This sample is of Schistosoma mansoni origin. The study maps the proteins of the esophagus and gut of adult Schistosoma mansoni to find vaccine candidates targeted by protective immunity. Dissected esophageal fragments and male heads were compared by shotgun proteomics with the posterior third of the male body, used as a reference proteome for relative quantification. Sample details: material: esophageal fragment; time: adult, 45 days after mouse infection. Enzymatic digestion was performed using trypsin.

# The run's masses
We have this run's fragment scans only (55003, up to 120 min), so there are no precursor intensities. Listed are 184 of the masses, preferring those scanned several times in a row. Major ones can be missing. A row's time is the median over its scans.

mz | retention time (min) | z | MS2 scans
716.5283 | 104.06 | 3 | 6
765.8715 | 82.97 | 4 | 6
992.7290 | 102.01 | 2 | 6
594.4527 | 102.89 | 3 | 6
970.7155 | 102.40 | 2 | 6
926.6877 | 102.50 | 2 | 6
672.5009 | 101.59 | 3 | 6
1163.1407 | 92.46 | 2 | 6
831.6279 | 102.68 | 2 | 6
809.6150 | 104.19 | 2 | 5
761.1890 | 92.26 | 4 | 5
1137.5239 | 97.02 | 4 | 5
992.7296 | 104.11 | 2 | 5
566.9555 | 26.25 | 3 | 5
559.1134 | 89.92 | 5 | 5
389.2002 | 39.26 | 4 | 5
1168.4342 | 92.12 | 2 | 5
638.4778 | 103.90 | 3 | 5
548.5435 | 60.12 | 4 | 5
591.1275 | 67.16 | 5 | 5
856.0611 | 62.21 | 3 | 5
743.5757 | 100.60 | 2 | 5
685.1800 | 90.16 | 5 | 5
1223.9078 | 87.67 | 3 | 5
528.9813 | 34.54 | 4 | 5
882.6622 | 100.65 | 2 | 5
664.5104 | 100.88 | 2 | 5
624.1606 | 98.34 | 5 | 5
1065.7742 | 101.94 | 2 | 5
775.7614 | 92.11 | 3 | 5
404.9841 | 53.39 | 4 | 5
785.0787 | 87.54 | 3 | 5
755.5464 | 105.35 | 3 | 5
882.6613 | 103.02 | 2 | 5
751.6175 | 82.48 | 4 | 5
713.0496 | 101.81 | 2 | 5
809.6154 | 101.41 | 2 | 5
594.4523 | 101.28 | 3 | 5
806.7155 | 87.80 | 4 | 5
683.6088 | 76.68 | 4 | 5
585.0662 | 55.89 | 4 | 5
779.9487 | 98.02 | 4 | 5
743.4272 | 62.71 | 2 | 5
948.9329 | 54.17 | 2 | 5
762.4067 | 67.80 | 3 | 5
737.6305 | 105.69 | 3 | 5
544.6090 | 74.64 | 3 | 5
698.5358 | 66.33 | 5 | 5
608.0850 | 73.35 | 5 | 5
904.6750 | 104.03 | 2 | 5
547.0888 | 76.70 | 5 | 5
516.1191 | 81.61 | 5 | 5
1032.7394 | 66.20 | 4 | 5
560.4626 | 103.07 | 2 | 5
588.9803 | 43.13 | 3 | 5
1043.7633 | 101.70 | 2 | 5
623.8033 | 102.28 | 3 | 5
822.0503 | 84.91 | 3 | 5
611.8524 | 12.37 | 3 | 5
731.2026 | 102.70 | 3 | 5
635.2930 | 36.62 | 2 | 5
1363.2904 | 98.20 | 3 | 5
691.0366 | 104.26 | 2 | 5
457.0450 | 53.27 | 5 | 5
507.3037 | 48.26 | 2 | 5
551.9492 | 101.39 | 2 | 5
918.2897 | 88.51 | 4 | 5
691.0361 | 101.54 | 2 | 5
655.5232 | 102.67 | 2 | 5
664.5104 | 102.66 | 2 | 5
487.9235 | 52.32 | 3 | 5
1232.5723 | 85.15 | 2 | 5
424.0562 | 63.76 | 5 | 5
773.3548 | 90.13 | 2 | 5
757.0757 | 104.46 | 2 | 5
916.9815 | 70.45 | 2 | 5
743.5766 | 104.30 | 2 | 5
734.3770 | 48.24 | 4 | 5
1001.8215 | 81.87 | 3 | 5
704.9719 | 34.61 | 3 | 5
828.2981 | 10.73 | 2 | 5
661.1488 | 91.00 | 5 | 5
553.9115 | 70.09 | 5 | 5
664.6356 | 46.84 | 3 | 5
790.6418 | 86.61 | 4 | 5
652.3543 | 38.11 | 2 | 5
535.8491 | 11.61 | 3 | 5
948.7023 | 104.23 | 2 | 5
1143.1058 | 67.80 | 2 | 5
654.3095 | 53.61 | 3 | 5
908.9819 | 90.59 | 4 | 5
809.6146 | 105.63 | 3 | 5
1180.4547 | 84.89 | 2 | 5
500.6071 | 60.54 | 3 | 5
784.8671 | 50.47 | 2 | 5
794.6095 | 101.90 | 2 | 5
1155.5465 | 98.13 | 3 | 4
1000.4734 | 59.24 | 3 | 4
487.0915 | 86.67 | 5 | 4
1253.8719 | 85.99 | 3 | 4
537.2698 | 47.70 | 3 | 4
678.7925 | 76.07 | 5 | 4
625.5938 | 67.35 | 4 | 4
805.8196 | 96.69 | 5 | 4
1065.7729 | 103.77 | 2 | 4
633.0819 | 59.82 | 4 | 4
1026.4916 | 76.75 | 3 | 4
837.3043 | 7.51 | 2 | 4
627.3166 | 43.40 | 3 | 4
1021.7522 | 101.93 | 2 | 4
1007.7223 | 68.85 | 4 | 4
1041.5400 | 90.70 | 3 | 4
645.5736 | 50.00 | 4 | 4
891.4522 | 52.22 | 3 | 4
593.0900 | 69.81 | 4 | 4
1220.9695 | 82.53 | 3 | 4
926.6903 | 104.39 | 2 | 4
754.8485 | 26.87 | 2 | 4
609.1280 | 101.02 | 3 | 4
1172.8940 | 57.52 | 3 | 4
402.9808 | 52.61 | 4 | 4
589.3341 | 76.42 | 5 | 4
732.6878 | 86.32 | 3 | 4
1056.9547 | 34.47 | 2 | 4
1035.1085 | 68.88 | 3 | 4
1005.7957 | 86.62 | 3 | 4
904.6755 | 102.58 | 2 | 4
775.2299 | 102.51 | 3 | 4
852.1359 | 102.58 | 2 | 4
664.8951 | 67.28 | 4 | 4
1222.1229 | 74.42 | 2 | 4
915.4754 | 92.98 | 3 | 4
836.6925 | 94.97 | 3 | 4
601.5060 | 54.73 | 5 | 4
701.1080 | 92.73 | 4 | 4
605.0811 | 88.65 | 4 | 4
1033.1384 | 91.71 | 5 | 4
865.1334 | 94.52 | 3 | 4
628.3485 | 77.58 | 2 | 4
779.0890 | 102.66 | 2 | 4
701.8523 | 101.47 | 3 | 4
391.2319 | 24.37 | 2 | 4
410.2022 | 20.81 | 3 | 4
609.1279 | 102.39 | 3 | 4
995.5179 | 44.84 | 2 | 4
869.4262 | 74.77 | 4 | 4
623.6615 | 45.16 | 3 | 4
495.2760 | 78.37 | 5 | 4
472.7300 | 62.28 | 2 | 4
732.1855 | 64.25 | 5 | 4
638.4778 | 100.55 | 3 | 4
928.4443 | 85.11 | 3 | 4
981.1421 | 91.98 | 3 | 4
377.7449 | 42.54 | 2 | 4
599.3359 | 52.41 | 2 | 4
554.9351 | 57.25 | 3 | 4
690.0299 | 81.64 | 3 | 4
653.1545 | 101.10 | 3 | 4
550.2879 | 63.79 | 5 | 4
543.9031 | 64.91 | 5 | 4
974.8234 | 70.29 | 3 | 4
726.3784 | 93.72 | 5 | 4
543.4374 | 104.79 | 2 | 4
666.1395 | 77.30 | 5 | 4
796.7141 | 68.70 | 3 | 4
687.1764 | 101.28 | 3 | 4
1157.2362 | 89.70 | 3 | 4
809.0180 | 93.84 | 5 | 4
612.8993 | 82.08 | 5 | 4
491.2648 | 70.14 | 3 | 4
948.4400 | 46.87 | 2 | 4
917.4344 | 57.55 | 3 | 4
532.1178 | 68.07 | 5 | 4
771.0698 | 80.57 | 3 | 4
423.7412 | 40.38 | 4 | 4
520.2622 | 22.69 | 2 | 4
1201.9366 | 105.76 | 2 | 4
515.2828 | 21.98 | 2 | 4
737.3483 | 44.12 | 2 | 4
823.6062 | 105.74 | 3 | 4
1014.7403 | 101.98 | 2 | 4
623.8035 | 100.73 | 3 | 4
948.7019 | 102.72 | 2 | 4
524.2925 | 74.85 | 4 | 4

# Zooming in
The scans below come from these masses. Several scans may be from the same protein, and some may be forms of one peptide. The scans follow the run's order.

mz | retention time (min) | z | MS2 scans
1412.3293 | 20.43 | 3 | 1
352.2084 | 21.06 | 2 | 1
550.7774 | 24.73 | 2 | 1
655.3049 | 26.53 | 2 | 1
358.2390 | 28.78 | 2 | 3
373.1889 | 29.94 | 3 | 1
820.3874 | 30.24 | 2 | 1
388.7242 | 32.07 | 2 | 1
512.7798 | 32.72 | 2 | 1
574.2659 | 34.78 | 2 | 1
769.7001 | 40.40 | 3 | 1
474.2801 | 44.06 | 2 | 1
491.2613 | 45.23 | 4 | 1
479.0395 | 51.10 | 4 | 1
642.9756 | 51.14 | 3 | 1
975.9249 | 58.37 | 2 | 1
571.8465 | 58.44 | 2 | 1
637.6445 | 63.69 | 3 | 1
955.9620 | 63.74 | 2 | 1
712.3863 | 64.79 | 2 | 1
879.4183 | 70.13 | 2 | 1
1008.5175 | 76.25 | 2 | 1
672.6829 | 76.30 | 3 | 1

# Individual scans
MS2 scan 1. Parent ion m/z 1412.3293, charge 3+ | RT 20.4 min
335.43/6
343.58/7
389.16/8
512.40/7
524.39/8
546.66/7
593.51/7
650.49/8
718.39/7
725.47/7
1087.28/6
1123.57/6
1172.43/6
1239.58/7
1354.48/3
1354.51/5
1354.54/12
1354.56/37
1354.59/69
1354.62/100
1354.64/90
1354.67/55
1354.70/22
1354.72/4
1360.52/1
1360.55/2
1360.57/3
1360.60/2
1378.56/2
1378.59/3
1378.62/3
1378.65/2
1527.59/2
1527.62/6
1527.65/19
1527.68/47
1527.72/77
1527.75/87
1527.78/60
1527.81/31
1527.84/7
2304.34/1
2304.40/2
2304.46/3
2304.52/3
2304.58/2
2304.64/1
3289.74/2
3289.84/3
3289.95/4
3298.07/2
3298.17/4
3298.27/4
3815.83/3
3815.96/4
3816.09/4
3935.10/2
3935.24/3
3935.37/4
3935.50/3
Top hit: not identified

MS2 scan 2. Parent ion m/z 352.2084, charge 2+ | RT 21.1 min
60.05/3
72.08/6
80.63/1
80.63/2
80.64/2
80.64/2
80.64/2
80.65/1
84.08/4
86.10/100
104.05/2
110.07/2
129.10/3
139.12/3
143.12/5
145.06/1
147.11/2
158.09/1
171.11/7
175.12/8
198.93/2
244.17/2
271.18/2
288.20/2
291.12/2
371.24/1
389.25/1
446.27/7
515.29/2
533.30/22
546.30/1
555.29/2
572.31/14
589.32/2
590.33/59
Top hit: LGSGTIR (very high)
Protein: Small ribosomal subunit protein uS9 (C4QU02)
Explained peaks: 60.05 S immonium | 86.10 L/I immonium | 143.12 a2+ | 145.06 int(GS) | 158.09 y1-NH3+ | 171.11 b2+ | 175.12 y1+ | 271.18 y2-NH3+ | 288.20 y2+ | 371.24 y3-H2O+ | 389.25 y3+ | 446.27 y4+ | 515.29 y5-H2O+ | 533.30 y5+ | 572.31 y6-H2O+ | 590.33 y6+

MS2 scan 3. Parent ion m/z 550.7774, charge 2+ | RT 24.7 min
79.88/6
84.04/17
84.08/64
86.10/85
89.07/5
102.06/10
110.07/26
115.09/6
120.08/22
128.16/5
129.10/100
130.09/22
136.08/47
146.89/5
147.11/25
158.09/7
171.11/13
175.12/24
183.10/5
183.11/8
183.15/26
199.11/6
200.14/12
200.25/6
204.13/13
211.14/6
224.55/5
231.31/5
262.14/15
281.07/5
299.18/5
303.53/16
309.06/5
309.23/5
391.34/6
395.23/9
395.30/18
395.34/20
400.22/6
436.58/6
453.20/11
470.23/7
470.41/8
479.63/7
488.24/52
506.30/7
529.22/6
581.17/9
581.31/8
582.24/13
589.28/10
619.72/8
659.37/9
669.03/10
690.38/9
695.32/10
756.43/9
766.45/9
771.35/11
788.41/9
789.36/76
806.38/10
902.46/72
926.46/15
Top hit: TPIAETPEDK (very high)
Protein: Putative microrchidia 2a (A0A3Q0KG72)
Explained peaks: 84.04 E-H2O immonium | 84.08 K-NH3 immonium | 86.10 L/I immonium | 102.06 E immonium | 129.10 y1-H2O+ | 130.09 y1-NH3+ | 147.11 y1+ | 171.11 a2+ | 199.11 b2+ | 262.14 y2+ | 470.23 y4-H2O+ | 488.24 y4+ | 589.28 y5+ | 771.35 y7-H2O+ | 789.36 y7+

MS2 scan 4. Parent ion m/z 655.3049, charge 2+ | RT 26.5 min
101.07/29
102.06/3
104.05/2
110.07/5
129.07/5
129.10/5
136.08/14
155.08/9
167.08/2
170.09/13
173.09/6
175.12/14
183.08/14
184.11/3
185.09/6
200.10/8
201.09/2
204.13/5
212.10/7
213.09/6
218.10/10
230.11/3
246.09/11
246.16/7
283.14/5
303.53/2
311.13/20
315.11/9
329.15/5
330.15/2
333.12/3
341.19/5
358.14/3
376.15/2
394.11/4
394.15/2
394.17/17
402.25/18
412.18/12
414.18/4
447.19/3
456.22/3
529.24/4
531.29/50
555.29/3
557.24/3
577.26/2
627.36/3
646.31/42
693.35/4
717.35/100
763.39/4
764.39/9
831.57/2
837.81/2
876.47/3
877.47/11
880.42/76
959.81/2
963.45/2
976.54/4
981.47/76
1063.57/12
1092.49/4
Top hit: EAQTYADEGVAR (very high)
Protein: Putative rab15, 13, 10, 1, 35, 5, and (A0A3Q0KM10)
Explained peaks: 101.07 Q immonium | 102.06 a1+ | 136.08 Y immonium | 173.09 a2+ | 175.12 y1+ | 183.08 b2-H2O+ | 200.10 int(AQ) | 201.09 b2+ | 212.10 int(QT-H2O) | 230.11 int(QT) | 246.16 y2+ | 311.13 b3-H2O+ | 329.15 b3+ | 402.25 y4+ | 412.18 b4-H2O+ | 531.29 y5+ | 646.31 y6+ | 717.35 y7+ | 880.42 y8+ | 963.45 y9-H2O+ | 981.47 y9+ | 1092.49 y10-NH3+

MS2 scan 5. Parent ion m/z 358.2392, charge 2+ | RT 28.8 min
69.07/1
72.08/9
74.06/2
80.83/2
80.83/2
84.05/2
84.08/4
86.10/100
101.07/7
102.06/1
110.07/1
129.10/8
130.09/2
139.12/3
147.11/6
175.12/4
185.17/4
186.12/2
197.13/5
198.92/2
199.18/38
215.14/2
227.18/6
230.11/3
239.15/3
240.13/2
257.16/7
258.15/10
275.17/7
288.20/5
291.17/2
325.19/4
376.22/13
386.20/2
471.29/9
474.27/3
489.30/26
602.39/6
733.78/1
Top hit: IVVISGK (low)
Protein: Probable histone-arginine methyltransferase CARM1 (CARM1, A0A3Q0KHE7), if the peptide is right
Explained peaks: 72.08 V immonium | 84.08 K-NH3 immonium | 86.10 L/I immonium | 129.10 y1-H2O+ | 130.09 y1-NH3+ | 147.11 y1+ | 185.17 a2+ | 186.12 y2-H2O+ | 240.13 int(ISG-H2O) | 258.15 int(ISG) | 291.17 y3+ | 602.39 y6+

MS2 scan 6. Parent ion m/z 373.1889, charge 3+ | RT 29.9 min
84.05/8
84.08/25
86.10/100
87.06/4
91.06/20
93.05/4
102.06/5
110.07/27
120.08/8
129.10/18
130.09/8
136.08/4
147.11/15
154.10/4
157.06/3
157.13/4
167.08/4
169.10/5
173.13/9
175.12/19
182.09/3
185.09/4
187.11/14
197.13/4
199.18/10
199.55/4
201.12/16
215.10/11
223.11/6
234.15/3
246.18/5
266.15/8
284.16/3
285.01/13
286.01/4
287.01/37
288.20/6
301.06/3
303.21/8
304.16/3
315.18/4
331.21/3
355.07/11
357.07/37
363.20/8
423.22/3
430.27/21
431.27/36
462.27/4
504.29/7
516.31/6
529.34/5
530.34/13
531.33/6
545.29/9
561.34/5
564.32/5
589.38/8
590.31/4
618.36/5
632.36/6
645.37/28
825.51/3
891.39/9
Top hit: LLSDEHFEK (high)
Protein: Putative integrin alpha-ps (A0A3Q0KSP5)
Explained peaks: 84.05 E-H2O immonium | 84.08 K-NH3 immonium | 86.10 L/I immonium | 102.06 E immonium | 110.07 H immonium | 120.08 F immonium | 129.10 y1-H2O+ | 130.09 y1-NH3+ | 147.11 y1+ | 199.18 a2+ | 423.22 y3+ | 891.39 y7+

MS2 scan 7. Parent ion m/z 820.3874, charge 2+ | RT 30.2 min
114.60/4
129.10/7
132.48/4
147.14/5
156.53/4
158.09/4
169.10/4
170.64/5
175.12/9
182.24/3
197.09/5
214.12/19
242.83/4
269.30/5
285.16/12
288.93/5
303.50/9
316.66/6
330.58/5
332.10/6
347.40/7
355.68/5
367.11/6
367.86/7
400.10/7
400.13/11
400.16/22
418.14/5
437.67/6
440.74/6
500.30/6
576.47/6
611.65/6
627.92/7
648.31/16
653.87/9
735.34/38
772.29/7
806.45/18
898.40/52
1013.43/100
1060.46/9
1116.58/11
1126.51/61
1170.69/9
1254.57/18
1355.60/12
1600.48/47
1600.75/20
Top hit: VNATQIDYSSGNQSR (very high)
Protein: Kinesin-like protein (A0A3Q0KBJ6)
Explained peaks: 158.09 y1-NH3+ | 175.12 y1+ | 197.09 b2-NH3+ | 214.12 b2+ | 285.16 b3+ | 648.31 y6+ | 735.34 y7+ | 898.40 y8+ | 1013.43 y9+ | 1126.51 y10+ | 1254.57 y11+

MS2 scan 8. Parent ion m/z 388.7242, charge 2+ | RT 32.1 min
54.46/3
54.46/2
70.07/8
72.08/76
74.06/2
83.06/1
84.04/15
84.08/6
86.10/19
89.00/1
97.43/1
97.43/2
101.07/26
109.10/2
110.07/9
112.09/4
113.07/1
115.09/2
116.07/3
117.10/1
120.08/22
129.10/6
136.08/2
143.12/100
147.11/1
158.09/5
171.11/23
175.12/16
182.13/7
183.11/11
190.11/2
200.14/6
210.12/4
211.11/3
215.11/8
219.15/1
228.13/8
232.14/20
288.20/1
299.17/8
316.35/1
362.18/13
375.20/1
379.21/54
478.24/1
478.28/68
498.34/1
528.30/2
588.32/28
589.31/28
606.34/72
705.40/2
Top hit: AVQVFGR (very high)
Protein: Small ribosomal subunit protein uS9 (C4QU02)
Explained peaks: 72.08 V immonium | 84.04 Q-NH3 immonium | 101.07 Q immonium | 112.09 R-NH3 immonium | 120.08 F immonium | 143.12 a2+ | 158.09 y1-NH3+ | 171.11 b2+ | 175.12 y1+ | 200.14 int(VQ-CO) | 215.11 y2-NH3+ | 228.13 int(VQ) | 232.14 y2+ | 299.17 b3+ | 362.18 y3-NH3+ | 375.20 int(QVF) | 379.21 y3+ | 478.28 y4+ | 589.31 y5-NH3+ | 606.34 y5+ | 705.40 y6+

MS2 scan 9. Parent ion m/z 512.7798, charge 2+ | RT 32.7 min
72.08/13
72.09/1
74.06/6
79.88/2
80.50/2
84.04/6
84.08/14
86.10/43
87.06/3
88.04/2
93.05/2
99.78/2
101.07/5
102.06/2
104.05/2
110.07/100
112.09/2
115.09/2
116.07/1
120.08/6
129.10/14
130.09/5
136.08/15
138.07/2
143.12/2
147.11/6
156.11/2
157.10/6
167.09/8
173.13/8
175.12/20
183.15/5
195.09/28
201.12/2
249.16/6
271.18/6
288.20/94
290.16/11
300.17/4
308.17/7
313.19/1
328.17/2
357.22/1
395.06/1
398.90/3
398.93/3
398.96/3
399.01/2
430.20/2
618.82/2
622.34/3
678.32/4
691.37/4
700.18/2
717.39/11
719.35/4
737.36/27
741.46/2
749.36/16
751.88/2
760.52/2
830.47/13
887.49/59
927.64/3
Top hit: HGLSNLDIR (very high)
Protein: Small ribosomal subunit protein uS9 (C4QU02)
Explained peaks: 86.10 L/I immonium | 87.06 N immonium | 88.04 D immonium | 110.07 H immonium | 112.09 R-NH3 immonium | 167.09 a2+ | 173.13 int(LS-CO) | 175.12 y1+ | 195.09 b2+ | 201.12 int(LS) | 271.18 y2-NH3+ | 288.20 y2+ | 290.16 b3-H2O+ | 308.17 b3+ | 622.34 b6+ | 717.39 y6+ | 719.35 b7-H2O+ | 737.36 b7+ | 830.47 y7+ | 887.49 y8+

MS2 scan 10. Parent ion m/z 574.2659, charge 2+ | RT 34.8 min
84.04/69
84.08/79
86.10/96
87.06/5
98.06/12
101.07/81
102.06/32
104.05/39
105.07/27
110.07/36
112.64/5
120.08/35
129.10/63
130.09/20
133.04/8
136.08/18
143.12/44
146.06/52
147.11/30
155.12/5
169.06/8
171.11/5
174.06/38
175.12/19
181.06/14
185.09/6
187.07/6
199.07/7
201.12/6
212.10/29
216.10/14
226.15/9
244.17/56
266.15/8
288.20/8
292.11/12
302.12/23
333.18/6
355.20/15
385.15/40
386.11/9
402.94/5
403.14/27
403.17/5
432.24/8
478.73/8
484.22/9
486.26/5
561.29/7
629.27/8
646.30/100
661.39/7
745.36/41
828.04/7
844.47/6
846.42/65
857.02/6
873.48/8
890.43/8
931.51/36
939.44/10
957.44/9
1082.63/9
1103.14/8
Top hit: [Acetyl]-MQTVC[Carbamidomethyl]NQPK (very high)
Protein: Small ribosomal subunit protein uS9 (C4QU02)
Explained peaks: 84.04 Q-NH3 immonium | 84.08 K-NH3 immonium | 87.06 N immonium | 101.07 Q immonium | 104.05 M immonium | 129.10 y1-H2O+ | 130.09 y1-NH3+ | 133.04 C(cam) immonium | 146.06 a1+ | 147.11 y1+ | 174.06 b1+ | 226.15 y2-H2O+ | 244.17 y2+ | 302.12 b2+ | 355.20 y3-NH3+ | 385.15 b3-H2O+ | 403.14 int(C[Carbamidomethyl]NQ) | 403.17 b3+ | 478.73 y8-H2O++ | 484.22 b4-H2O+ | 486.26 y4+ | 629.27 y5-NH3+ | 646.30 y5+ | 745.36 y6+ | 846.42 y7+ | 957.44 y8-NH3+
Apparently also in the isolation window: SQSGLIEVGEK/2 at m/z 573.80, with 216.10 b2+ | 333.18 y3+ | 432.24 y4+ | 561.29 y5+ | 931.51 y9+

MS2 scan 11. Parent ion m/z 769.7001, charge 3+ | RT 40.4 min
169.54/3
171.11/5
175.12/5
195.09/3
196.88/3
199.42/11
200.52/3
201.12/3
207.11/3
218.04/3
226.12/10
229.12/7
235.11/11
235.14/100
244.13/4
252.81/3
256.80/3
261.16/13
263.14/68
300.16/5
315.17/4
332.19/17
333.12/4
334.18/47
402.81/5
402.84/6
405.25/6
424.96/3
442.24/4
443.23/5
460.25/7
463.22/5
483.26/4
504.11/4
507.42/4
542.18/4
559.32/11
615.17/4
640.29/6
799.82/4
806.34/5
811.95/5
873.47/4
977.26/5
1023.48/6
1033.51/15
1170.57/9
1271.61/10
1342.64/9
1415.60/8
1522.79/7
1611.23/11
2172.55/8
Top hit: VYAVEASNMATHC[Carbamidomethyl]NSLVQANK (very high)
Protein: Probable histone-arginine methyltransferase CARM1 (CARM1, A0A3Q0KHE7)
Explained peaks: 171.11 int(AV) | 201.12 int(SL) | 207.11 int(YA-CO) | 229.12 int(VE) | 235.11 int(YA) | 235.14 a2+ | 244.13 y2-NH3+ | 261.16 y2+ | 263.14 b2+ | 300.16 int(AVE) | 315.17 y3-NH3+ | 332.19 y3+ | 333.12 int(SNM) | 334.18 b3+ | 442.24 y4-H2O+ | 443.23 y4-NH3+ | 460.25 y4+ | 463.22 int(YAVE) | 559.32 y5+ | 873.47 y8+ | 1033.51 y9+ | 1170.57 y10+ | 1271.61 y11+ | 1342.64 y12+

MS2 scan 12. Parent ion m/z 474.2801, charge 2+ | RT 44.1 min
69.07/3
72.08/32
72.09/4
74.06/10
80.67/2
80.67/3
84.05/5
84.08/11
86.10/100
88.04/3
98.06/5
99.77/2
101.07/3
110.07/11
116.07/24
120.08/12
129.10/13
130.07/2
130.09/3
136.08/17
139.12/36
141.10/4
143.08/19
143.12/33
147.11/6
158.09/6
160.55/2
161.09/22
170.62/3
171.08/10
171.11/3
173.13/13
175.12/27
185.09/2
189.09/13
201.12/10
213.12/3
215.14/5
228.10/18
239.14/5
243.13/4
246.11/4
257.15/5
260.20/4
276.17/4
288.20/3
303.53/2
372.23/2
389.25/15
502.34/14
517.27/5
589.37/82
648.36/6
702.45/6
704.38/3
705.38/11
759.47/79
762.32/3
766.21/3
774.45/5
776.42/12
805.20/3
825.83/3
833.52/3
Top hit: STGLSILTR (very high)
Protein: Putative integrin alpha-ps (A0A3Q0KSP5)
Explained peaks: 74.06 T immonium | 86.10 L/I immonium | 143.12 int(GL-CO) | 158.09 y1-NH3+ | 161.09 a2+ | 171.08 b2-H2O+ | 171.11 int(GL) | 173.13 int(LS-CO) | 175.12 y1+ | 189.09 b2+ | 201.12 int(LS) | 215.14 int(LT) | 228.10 b3-H2O+ | 246.11 b3+ | 276.17 y2+ | 372.23 y3-NH3+ | 389.25 y3+ | 502.34 y4+ | 589.37 y5+ | 702.45 y6+ | 759.47 y7+

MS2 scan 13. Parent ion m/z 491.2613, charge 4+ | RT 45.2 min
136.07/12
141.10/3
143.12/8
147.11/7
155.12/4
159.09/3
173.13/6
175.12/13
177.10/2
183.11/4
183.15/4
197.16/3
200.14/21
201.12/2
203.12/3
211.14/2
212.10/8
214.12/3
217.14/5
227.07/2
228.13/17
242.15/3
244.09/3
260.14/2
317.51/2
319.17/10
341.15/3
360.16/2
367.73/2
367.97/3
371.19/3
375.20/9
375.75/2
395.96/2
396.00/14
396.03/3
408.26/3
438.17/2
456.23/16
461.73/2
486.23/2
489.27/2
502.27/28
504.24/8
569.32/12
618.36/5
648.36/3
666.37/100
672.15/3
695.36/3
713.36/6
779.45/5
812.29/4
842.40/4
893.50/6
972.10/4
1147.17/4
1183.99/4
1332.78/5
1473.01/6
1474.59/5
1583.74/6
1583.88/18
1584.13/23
Top hit: KMELPNENLNIPLHSGR (very high)
Protein: Putative integrin alpha-ps (A0A3Q0KSP5)
Explained peaks: 175.12 y1+ | 183.15 int(LP-CO) | 200.14 int(NL-CO) | 211.14 int(LP) | 212.10 int(PN) | 228.13 int(NL) | 244.09 int(NE) | 260.14 b2+ | 319.17 y3+ | 341.15 int(PNE) | 456.23 y4+ | 502.27 b4+ | 569.32 y5+ | 648.36 y6-H2O+ | 666.37 y6+ | 695.36 b6-H2O+ | 713.36 b6+ | 779.45 y7+ | 842.40 b7+ | 893.50 y8+

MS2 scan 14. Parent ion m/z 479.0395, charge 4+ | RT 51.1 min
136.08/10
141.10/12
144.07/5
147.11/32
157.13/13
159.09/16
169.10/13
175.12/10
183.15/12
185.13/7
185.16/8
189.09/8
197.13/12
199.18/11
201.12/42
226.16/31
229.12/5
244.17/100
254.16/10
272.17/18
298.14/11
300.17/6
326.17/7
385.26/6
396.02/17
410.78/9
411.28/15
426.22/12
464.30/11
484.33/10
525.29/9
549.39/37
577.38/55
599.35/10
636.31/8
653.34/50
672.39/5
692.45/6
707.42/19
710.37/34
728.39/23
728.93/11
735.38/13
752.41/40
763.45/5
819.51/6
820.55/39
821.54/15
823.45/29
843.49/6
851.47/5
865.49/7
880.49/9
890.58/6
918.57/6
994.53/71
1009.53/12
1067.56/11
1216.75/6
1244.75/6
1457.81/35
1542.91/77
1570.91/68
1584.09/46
Top hit: VNGRPLDVLEPRPLLPK (high)
Protein: Small ribosomal subunit protein uS9 (C4QU02)
Explained peaks: 147.11 y1+ | 226.16 y2-H2O+ | 244.17 y2+ | 410.78 y7++ | 735.38 b7-NH3+ | 752.41 b7+ | 820.55 y7+ | 851.47 b8+
Apparently also in the isolation window: DTVLWLNAVHNR/3 at m/z 479.93, with 175.12 y1+ | 426.22 y3+ | 525.29 y4+ | 710.37 y6+ | 728.39 b6+ | 823.45 y7+ | 1009.53 y8+

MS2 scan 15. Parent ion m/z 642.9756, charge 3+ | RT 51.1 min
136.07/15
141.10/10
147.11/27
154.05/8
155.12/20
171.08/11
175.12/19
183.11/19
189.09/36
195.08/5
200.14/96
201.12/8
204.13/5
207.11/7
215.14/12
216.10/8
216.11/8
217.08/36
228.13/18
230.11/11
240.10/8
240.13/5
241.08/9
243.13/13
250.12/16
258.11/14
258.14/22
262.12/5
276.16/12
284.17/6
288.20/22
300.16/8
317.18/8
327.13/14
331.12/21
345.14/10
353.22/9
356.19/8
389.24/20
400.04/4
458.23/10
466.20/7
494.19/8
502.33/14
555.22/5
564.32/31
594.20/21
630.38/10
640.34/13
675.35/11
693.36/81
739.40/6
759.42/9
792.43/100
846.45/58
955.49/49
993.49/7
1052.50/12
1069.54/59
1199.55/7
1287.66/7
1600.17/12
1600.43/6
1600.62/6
Top hit: NIQESFNTM[Oxidation]SEQLLEK (very high)
Protein: HAMP domain-containing protein (A0A5K4F9F2)
Explained peaks: 147.11 y1+ | 200.14 a2+ | 228.13 b2+ | 258.14 y2-H2O+ | 276.16 y2+ | 327.13 int(QES-H2O) | 345.14 int(QES) | 356.19 b3+ | 389.24 y3+ | 458.23 int(IQES) | 502.33 y4+ | 630.38 y5+ | 759.42 y6+ | 846.45 y7+ | 993.49 y8+

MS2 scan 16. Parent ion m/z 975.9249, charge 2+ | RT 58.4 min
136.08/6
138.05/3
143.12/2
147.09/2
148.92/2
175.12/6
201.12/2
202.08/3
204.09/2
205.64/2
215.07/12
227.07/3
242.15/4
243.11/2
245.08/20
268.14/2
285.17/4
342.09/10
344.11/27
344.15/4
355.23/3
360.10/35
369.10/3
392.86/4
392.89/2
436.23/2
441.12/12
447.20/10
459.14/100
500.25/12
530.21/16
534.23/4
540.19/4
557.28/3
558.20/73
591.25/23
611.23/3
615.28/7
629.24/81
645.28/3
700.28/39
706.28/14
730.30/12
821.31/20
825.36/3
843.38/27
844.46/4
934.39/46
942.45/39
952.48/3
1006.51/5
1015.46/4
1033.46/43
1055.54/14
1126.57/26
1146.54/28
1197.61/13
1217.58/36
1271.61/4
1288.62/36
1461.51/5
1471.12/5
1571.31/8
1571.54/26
Top hit: no confident match

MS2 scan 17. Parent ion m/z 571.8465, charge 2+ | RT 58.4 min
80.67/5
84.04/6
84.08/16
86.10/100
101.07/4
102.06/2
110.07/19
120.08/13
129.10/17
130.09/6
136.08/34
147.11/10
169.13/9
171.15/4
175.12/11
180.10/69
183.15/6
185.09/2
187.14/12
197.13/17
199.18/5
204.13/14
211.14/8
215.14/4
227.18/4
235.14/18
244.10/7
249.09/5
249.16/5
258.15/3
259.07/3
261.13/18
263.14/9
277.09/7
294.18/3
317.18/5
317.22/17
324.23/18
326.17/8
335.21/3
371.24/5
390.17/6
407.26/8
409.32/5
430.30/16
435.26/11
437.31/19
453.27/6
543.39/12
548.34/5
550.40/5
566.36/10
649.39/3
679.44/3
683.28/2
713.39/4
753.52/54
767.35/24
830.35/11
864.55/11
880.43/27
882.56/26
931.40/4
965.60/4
Top hit: LM[Oxidation]EPILLLGK (very high)
Protein: Small ribosomal subunit protein uS9 (C4QU02)
Explained peaks: 84.04 E-H2O immonium | 84.08 K-NH3 immonium | 86.10 L/I immonium | 102.06 E immonium | 129.10 y1-H2O+ | 130.09 y1-NH3+ | 147.11 y1+ | 197.13 b2-CH4SO+ | 204.13 y2+ | 261.13 b2+ | 317.22 y3+ | 324.23 int(PIL) | 326.17 b3-CH4SO+ | 390.17 b3+ | 430.30 y4+ | 437.31 int(PILL) | 453.27 int(EPIL) | 543.39 y5+ | 550.40 int(PILLL) | 649.39 b6-CH4SO+ | 713.39 b6+ | 753.52 y7+ | 864.55 y8-H2O+ | 882.56 y8+ | 965.60 y9-CH4SO+

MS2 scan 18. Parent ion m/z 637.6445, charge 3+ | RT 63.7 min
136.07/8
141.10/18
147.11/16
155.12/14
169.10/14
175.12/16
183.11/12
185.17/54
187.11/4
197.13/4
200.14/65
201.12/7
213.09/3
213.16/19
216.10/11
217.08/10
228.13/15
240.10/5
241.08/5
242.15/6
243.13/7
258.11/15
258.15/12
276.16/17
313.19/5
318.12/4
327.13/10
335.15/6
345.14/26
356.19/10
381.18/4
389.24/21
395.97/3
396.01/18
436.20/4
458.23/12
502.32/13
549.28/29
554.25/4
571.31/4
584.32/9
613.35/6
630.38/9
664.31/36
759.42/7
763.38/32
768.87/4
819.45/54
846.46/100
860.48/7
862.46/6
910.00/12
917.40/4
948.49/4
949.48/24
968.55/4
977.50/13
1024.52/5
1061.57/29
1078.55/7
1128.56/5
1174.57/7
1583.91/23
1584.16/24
Against scan 15, this peptide measures about 15.99 Da lighter. Shared peaks include scan 15's b3+, y1+, y2+, y3+, y4+, y5+, y6+ and y7+. Moved by the same mass: scan 15's y8+ to 977.50.
Top hit: NIQESFNTMSEQLLEK (very high)
Protein: HAMP domain-containing protein (A0A5K4F9F2)
Explained peaks: 147.11 y1+ | 200.14 a2+ | 228.13 b2+ | 258.15 y2-H2O+ | 276.16 y2+ | 327.13 int(QES-H2O) | 345.14 int(QES) | 356.19 b3+ | 389.24 y3+ | 458.23 int(IQES) | 502.32 y4+ | 554.25 b5-H2O+ | 613.35 y5-NH3+ | 630.38 y5+ | 759.42 y6+ | 846.46 y7+ | 917.40 b8-NH3+ | 977.50 y8+ | 1078.55 y9+ | 1174.57 y10-H2O+

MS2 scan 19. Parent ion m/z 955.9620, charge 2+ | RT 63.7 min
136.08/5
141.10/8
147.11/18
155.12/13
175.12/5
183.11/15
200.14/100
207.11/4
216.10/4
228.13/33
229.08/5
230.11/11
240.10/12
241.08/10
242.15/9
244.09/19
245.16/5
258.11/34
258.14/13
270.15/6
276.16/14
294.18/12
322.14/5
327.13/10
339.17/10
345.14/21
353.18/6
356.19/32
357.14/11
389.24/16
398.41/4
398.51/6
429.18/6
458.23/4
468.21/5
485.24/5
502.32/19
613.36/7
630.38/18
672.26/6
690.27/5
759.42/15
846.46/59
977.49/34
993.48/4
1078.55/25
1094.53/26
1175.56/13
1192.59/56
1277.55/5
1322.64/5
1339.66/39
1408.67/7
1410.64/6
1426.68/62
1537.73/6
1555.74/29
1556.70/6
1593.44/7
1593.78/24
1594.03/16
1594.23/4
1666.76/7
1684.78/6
Same neutral mass as scan 18, in a different charge state and at about the same time. The peaks in common include scan 18's y2+, y3+, y4+, y5+, y6+, y7+, y8+ and y9+.
Top hit: NIQESFNTMSEQLLEK (very high)
Protein: HAMP domain-containing protein (A0A5K4F9F2)
Explained peaks: 147.11 y1+ | 200.14 a2+ | 216.10 int(NT) | 228.13 b2+ | 230.11 int(QE-CO) | 240.10 int(QE-H2O) | 242.15 int(IQ) | 258.11 int(QE) | 258.14 y2-H2O+ | 276.16 y2+ | 327.13 int(QES-H2O) | 339.17 b3-NH3+ | 345.14 int(QES) | 356.19 b3+ | 389.24 y3+ | 458.23 int(IQES) | 468.21 b4-NH3+ | 485.24 b4+ | 502.32 y4+ | 613.36 y5-NH3+ | 630.38 y5+ | 759.42 y6+ | 846.46 y7+ | 977.49 y8+ | 1078.55 y9+ | 1175.56 y10-NH3+ | 1192.59 y10+ | 1322.64 y11-NH3+ | 1339.66 y11+ | 1408.67 y12-H2O+ | 1426.68 y12+ | 1537.73 y13-H2O+ | 1555.74 y13+ | 1666.76 y14-NH3+

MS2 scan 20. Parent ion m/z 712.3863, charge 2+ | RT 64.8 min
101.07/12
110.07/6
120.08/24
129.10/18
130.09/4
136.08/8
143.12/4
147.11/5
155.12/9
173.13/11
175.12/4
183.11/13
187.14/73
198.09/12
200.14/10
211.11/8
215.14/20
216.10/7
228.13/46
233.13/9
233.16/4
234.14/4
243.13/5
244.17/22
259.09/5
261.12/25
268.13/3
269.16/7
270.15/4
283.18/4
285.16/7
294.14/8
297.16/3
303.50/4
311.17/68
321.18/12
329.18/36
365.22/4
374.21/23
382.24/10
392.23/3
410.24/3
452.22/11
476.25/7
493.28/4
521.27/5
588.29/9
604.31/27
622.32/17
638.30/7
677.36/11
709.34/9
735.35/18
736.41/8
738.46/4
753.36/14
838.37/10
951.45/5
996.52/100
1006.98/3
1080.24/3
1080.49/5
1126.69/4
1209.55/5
Top hit: LNTVPYLFTMPK (very high)
Protein: Putative integrin alpha-ps (A0A3Q0KSP5)
Explained peaks: 120.08 F immonium | 129.10 y1-H2O+ | 130.09 y1-NH3+ | 136.08 Y immonium | 147.11 y1+ | 198.09 int(NT-H2O) | 200.14 a2+ | 211.11 b2-NH3+ | 216.10 int(NT) | 228.13 b2+ | 233.13 int(PY-CO) | 244.17 y2+ | 261.12 int(PY) | 311.17 b3-H2O+ | 329.18 b3+ | 374.21 int(PYL) | 410.24 b4-H2O+ | 476.25 y4+ | 521.27 int(PYLF) | 622.32 int(PYLFT) | 736.41 y6+ | 753.36 int(PYLFTM) | 996.52 y8+
Apparently also in the isolation window: TIEEIEAWMSSK/2 at m/z 712.34, with 215.14 b2+ | 234.14 y2+ | 321.18 y3+ | 452.22 y4+ | 638.30 y5+ | 709.34 y6+ | 838.37 y7+ | 1209.55 y10+

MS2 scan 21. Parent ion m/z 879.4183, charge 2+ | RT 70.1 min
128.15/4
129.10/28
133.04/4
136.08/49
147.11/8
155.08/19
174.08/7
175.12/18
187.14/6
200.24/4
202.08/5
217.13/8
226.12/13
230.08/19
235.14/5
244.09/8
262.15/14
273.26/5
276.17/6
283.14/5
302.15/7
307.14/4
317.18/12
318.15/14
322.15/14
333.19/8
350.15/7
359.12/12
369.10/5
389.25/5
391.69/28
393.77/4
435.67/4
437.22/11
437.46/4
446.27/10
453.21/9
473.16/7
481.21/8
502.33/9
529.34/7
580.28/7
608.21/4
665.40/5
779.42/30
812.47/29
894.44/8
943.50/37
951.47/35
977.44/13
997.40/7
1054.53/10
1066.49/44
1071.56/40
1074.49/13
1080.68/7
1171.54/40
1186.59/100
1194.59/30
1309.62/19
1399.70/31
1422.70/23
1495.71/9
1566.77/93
Top hit: NDENVDQMFYIITR (high)
Protein: Putative rab15, 13, 10, 1, 35, 5, and (A0A3Q0KM10)
Explained peaks: 136.08 Y immonium | 175.12 y1+ | 202.08 a2+ | 230.08 b2+ | 276.17 y2+ | 359.12 b3+ | 389.25 y3+ | 473.16 b4+ | 502.33 y4+ | 665.40 y5+ | 812.47 y6+ | 943.50 y7+ | 1054.53 y8-NH3+ | 1071.56 y8+ | 1186.59 y9+ | 1399.70 y11+
Apparently also in the isolation window: FPGYYVAGDGSVLDKDGDFWITGR/3 at m/z 879.09, with 302.15 b3+ | 333.19 y3+ | 446.27 y4+ | 779.42 y6+ | 951.47 y8+ | 1066.49 y9+ | 1194.59 y10+ | 1309.62 y11+ | 1422.70 y12+

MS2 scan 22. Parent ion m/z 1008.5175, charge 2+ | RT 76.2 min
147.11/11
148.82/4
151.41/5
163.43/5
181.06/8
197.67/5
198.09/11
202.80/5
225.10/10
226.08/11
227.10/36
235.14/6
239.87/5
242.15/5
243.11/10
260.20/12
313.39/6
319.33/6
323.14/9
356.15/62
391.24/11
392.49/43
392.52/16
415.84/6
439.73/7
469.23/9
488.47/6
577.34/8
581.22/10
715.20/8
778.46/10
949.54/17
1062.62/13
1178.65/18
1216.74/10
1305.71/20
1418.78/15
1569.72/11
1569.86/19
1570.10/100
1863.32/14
Top hit: QNPEEIQDLTASISVMLK (very high)
Protein: HAMP domain-containing protein (A0A5K4F9F2)
Explained peaks: 147.11 y1+ | 225.10 b2-H2O+ | 226.08 b2-NH3+ | 243.11 b2+ | 260.20 y2+ | 323.14 b3-NH3+ | 356.15 int(PEE) | 391.24 y3+ | 469.23 int(PEEI) | 577.34 y5+ | 581.22 b5-NH3+ | 949.54 y9+ | 1062.62 y10+ | 1305.71 y12+ | 1418.78 y13+

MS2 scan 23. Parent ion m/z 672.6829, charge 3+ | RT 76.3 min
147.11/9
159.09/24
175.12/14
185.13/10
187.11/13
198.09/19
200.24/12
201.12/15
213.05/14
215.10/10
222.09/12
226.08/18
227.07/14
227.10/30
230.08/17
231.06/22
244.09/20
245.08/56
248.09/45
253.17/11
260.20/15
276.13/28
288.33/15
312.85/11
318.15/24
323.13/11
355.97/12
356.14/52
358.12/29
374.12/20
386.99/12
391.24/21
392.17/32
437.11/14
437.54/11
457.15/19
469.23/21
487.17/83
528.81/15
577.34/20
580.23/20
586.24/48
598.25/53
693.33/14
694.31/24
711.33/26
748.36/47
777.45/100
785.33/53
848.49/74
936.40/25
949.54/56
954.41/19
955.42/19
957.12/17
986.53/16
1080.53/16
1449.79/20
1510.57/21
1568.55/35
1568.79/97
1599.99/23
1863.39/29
Same neutral mass as scan 22, at another charge and at about the same time. Shared peaks include scan 22's y1+, y2+, y3+, y5+ and y9+.
Top hit: QNPEEIQDLTASISVMLK (very high)
Protein: HAMP domain-containing protein (A0A5K4F9F2)
Explained peaks: 147.11 y1+ | 226.08 b2-NH3+ | 260.20 y2+ | 318.15 int(SVM) | 323.13 b3-NH3+ | 356.14 int(PEE) | 391.24 y3+ | 469.23 int(PEEI) | 577.34 y5+ | 580.23 b5-H2O+ | 598.25 b5+ | 693.33 b6-H2O+ | 694.31 b6-NH3+ | 711.33 b6+ | 777.45 y7+ | 848.49 y8+ | 936.40 b8-H2O+ | 949.54 y9+ | 954.41 b8+

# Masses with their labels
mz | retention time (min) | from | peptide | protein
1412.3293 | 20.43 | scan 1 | unassigned | -
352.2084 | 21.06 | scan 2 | LGSGTIR | Small ribosomal subunit protein uS9 (C4QU02)
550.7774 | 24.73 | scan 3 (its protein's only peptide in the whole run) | TPIAETPEDK | Putative microrchidia 2a (A0A3Q0KG72) (rests on one peptide)
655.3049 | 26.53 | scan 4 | EAQTYADEGVAR | Putative rab15, 13, 10, 1, 35, 5, and (A0A3Q0KM10)
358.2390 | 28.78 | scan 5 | IVVISGK (uncertain) | CARM1, if the peptide is right
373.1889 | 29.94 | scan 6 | LLSDEHFEK | Putative integrin alpha-ps (A0A3Q0KSP5)
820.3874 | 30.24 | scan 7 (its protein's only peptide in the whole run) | VNATQIDYSSGNQSR | Kinesin-like protein (A0A3Q0KBJ6) (rests on one peptide)
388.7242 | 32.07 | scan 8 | AVQVFGR | Small ribosomal subunit protein uS9 (C4QU02)
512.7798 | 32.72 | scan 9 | HGLSNLDIR | Small ribosomal subunit protein uS9 (C4QU02)
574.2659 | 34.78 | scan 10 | [Acetyl]-MQTVC[Carbamidomethyl]NQPK | Small ribosomal subunit protein uS9 (C4QU02)
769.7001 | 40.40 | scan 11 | VYAVEASNMATHC[Carbamidomethyl]NSLVQANK | CARM1
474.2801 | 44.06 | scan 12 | STGLSILTR | Putative integrin alpha-ps (A0A3Q0KSP5)
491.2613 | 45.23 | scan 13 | KMELPNENLNIPLHSGR | Putative integrin alpha-ps (A0A3Q0KSP5)
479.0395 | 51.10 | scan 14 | VNGRPLDVLEPRPLLPK | Small ribosomal subunit protein uS9 (C4QU02)
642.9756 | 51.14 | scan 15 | NIQESFNTM[Oxidation]SEQLLEK | HAMP domain-containing protein (A0A5K4F9F2)
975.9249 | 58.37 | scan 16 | unassigned | -
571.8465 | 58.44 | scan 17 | LM[Oxidation]EPILLLGK | Small ribosomal subunit protein uS9 (C4QU02)
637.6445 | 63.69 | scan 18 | NIQESFNTMSEQLLEK | HAMP domain-containing protein (A0A5K4F9F2)
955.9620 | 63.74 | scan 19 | NIQESFNTMSEQLLEK | HAMP domain-containing protein (A0A5K4F9F2)
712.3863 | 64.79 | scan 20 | LNTVPYLFTMPK | Putative integrin alpha-ps (A0A3Q0KSP5)
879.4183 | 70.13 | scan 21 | NDENVDQMFYIITR | Putative rab15, 13, 10, 1, 35, 5, and (A0A3Q0KM10)
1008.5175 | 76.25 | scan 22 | QNPEEIQDLTASISVMLK | HAMP domain-containing protein (A0A5K4F9F2)
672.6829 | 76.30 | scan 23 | QNPEEIQDLTASISVMLK | HAMP domain-containing protein (A0A5K4F9F2)

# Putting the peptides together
- Scans 2, 8, 9, 10, 14 and 17: 6 peptides of Small ribosomal subunit protein uS9 (C4QU02). These scans cover residues 1-9, 14-20 and 32-74 of its 151 residues.
- Scans 4 and 21: 2 peptides of Putative rab15, 13, 10, 1, 35, 5, and (A0A3Q0KM10). These scans cover residues 112-123 and 161-174 of its 214 residues.
- Scans 6, 12, 13 and 20: 4 peptides of Putative integrin alpha-ps (A0A3Q0KSP5). These scans cover residues 509-525, 581-592, 853-861 and 1454-1462 of its 1535 residues.
- Scans 15, 18, 19, 22 and 23: 2 peptides of HAMP domain-containing protein (A0A5K4F9F2). These scans cover residues 14-47 of its 85 residues.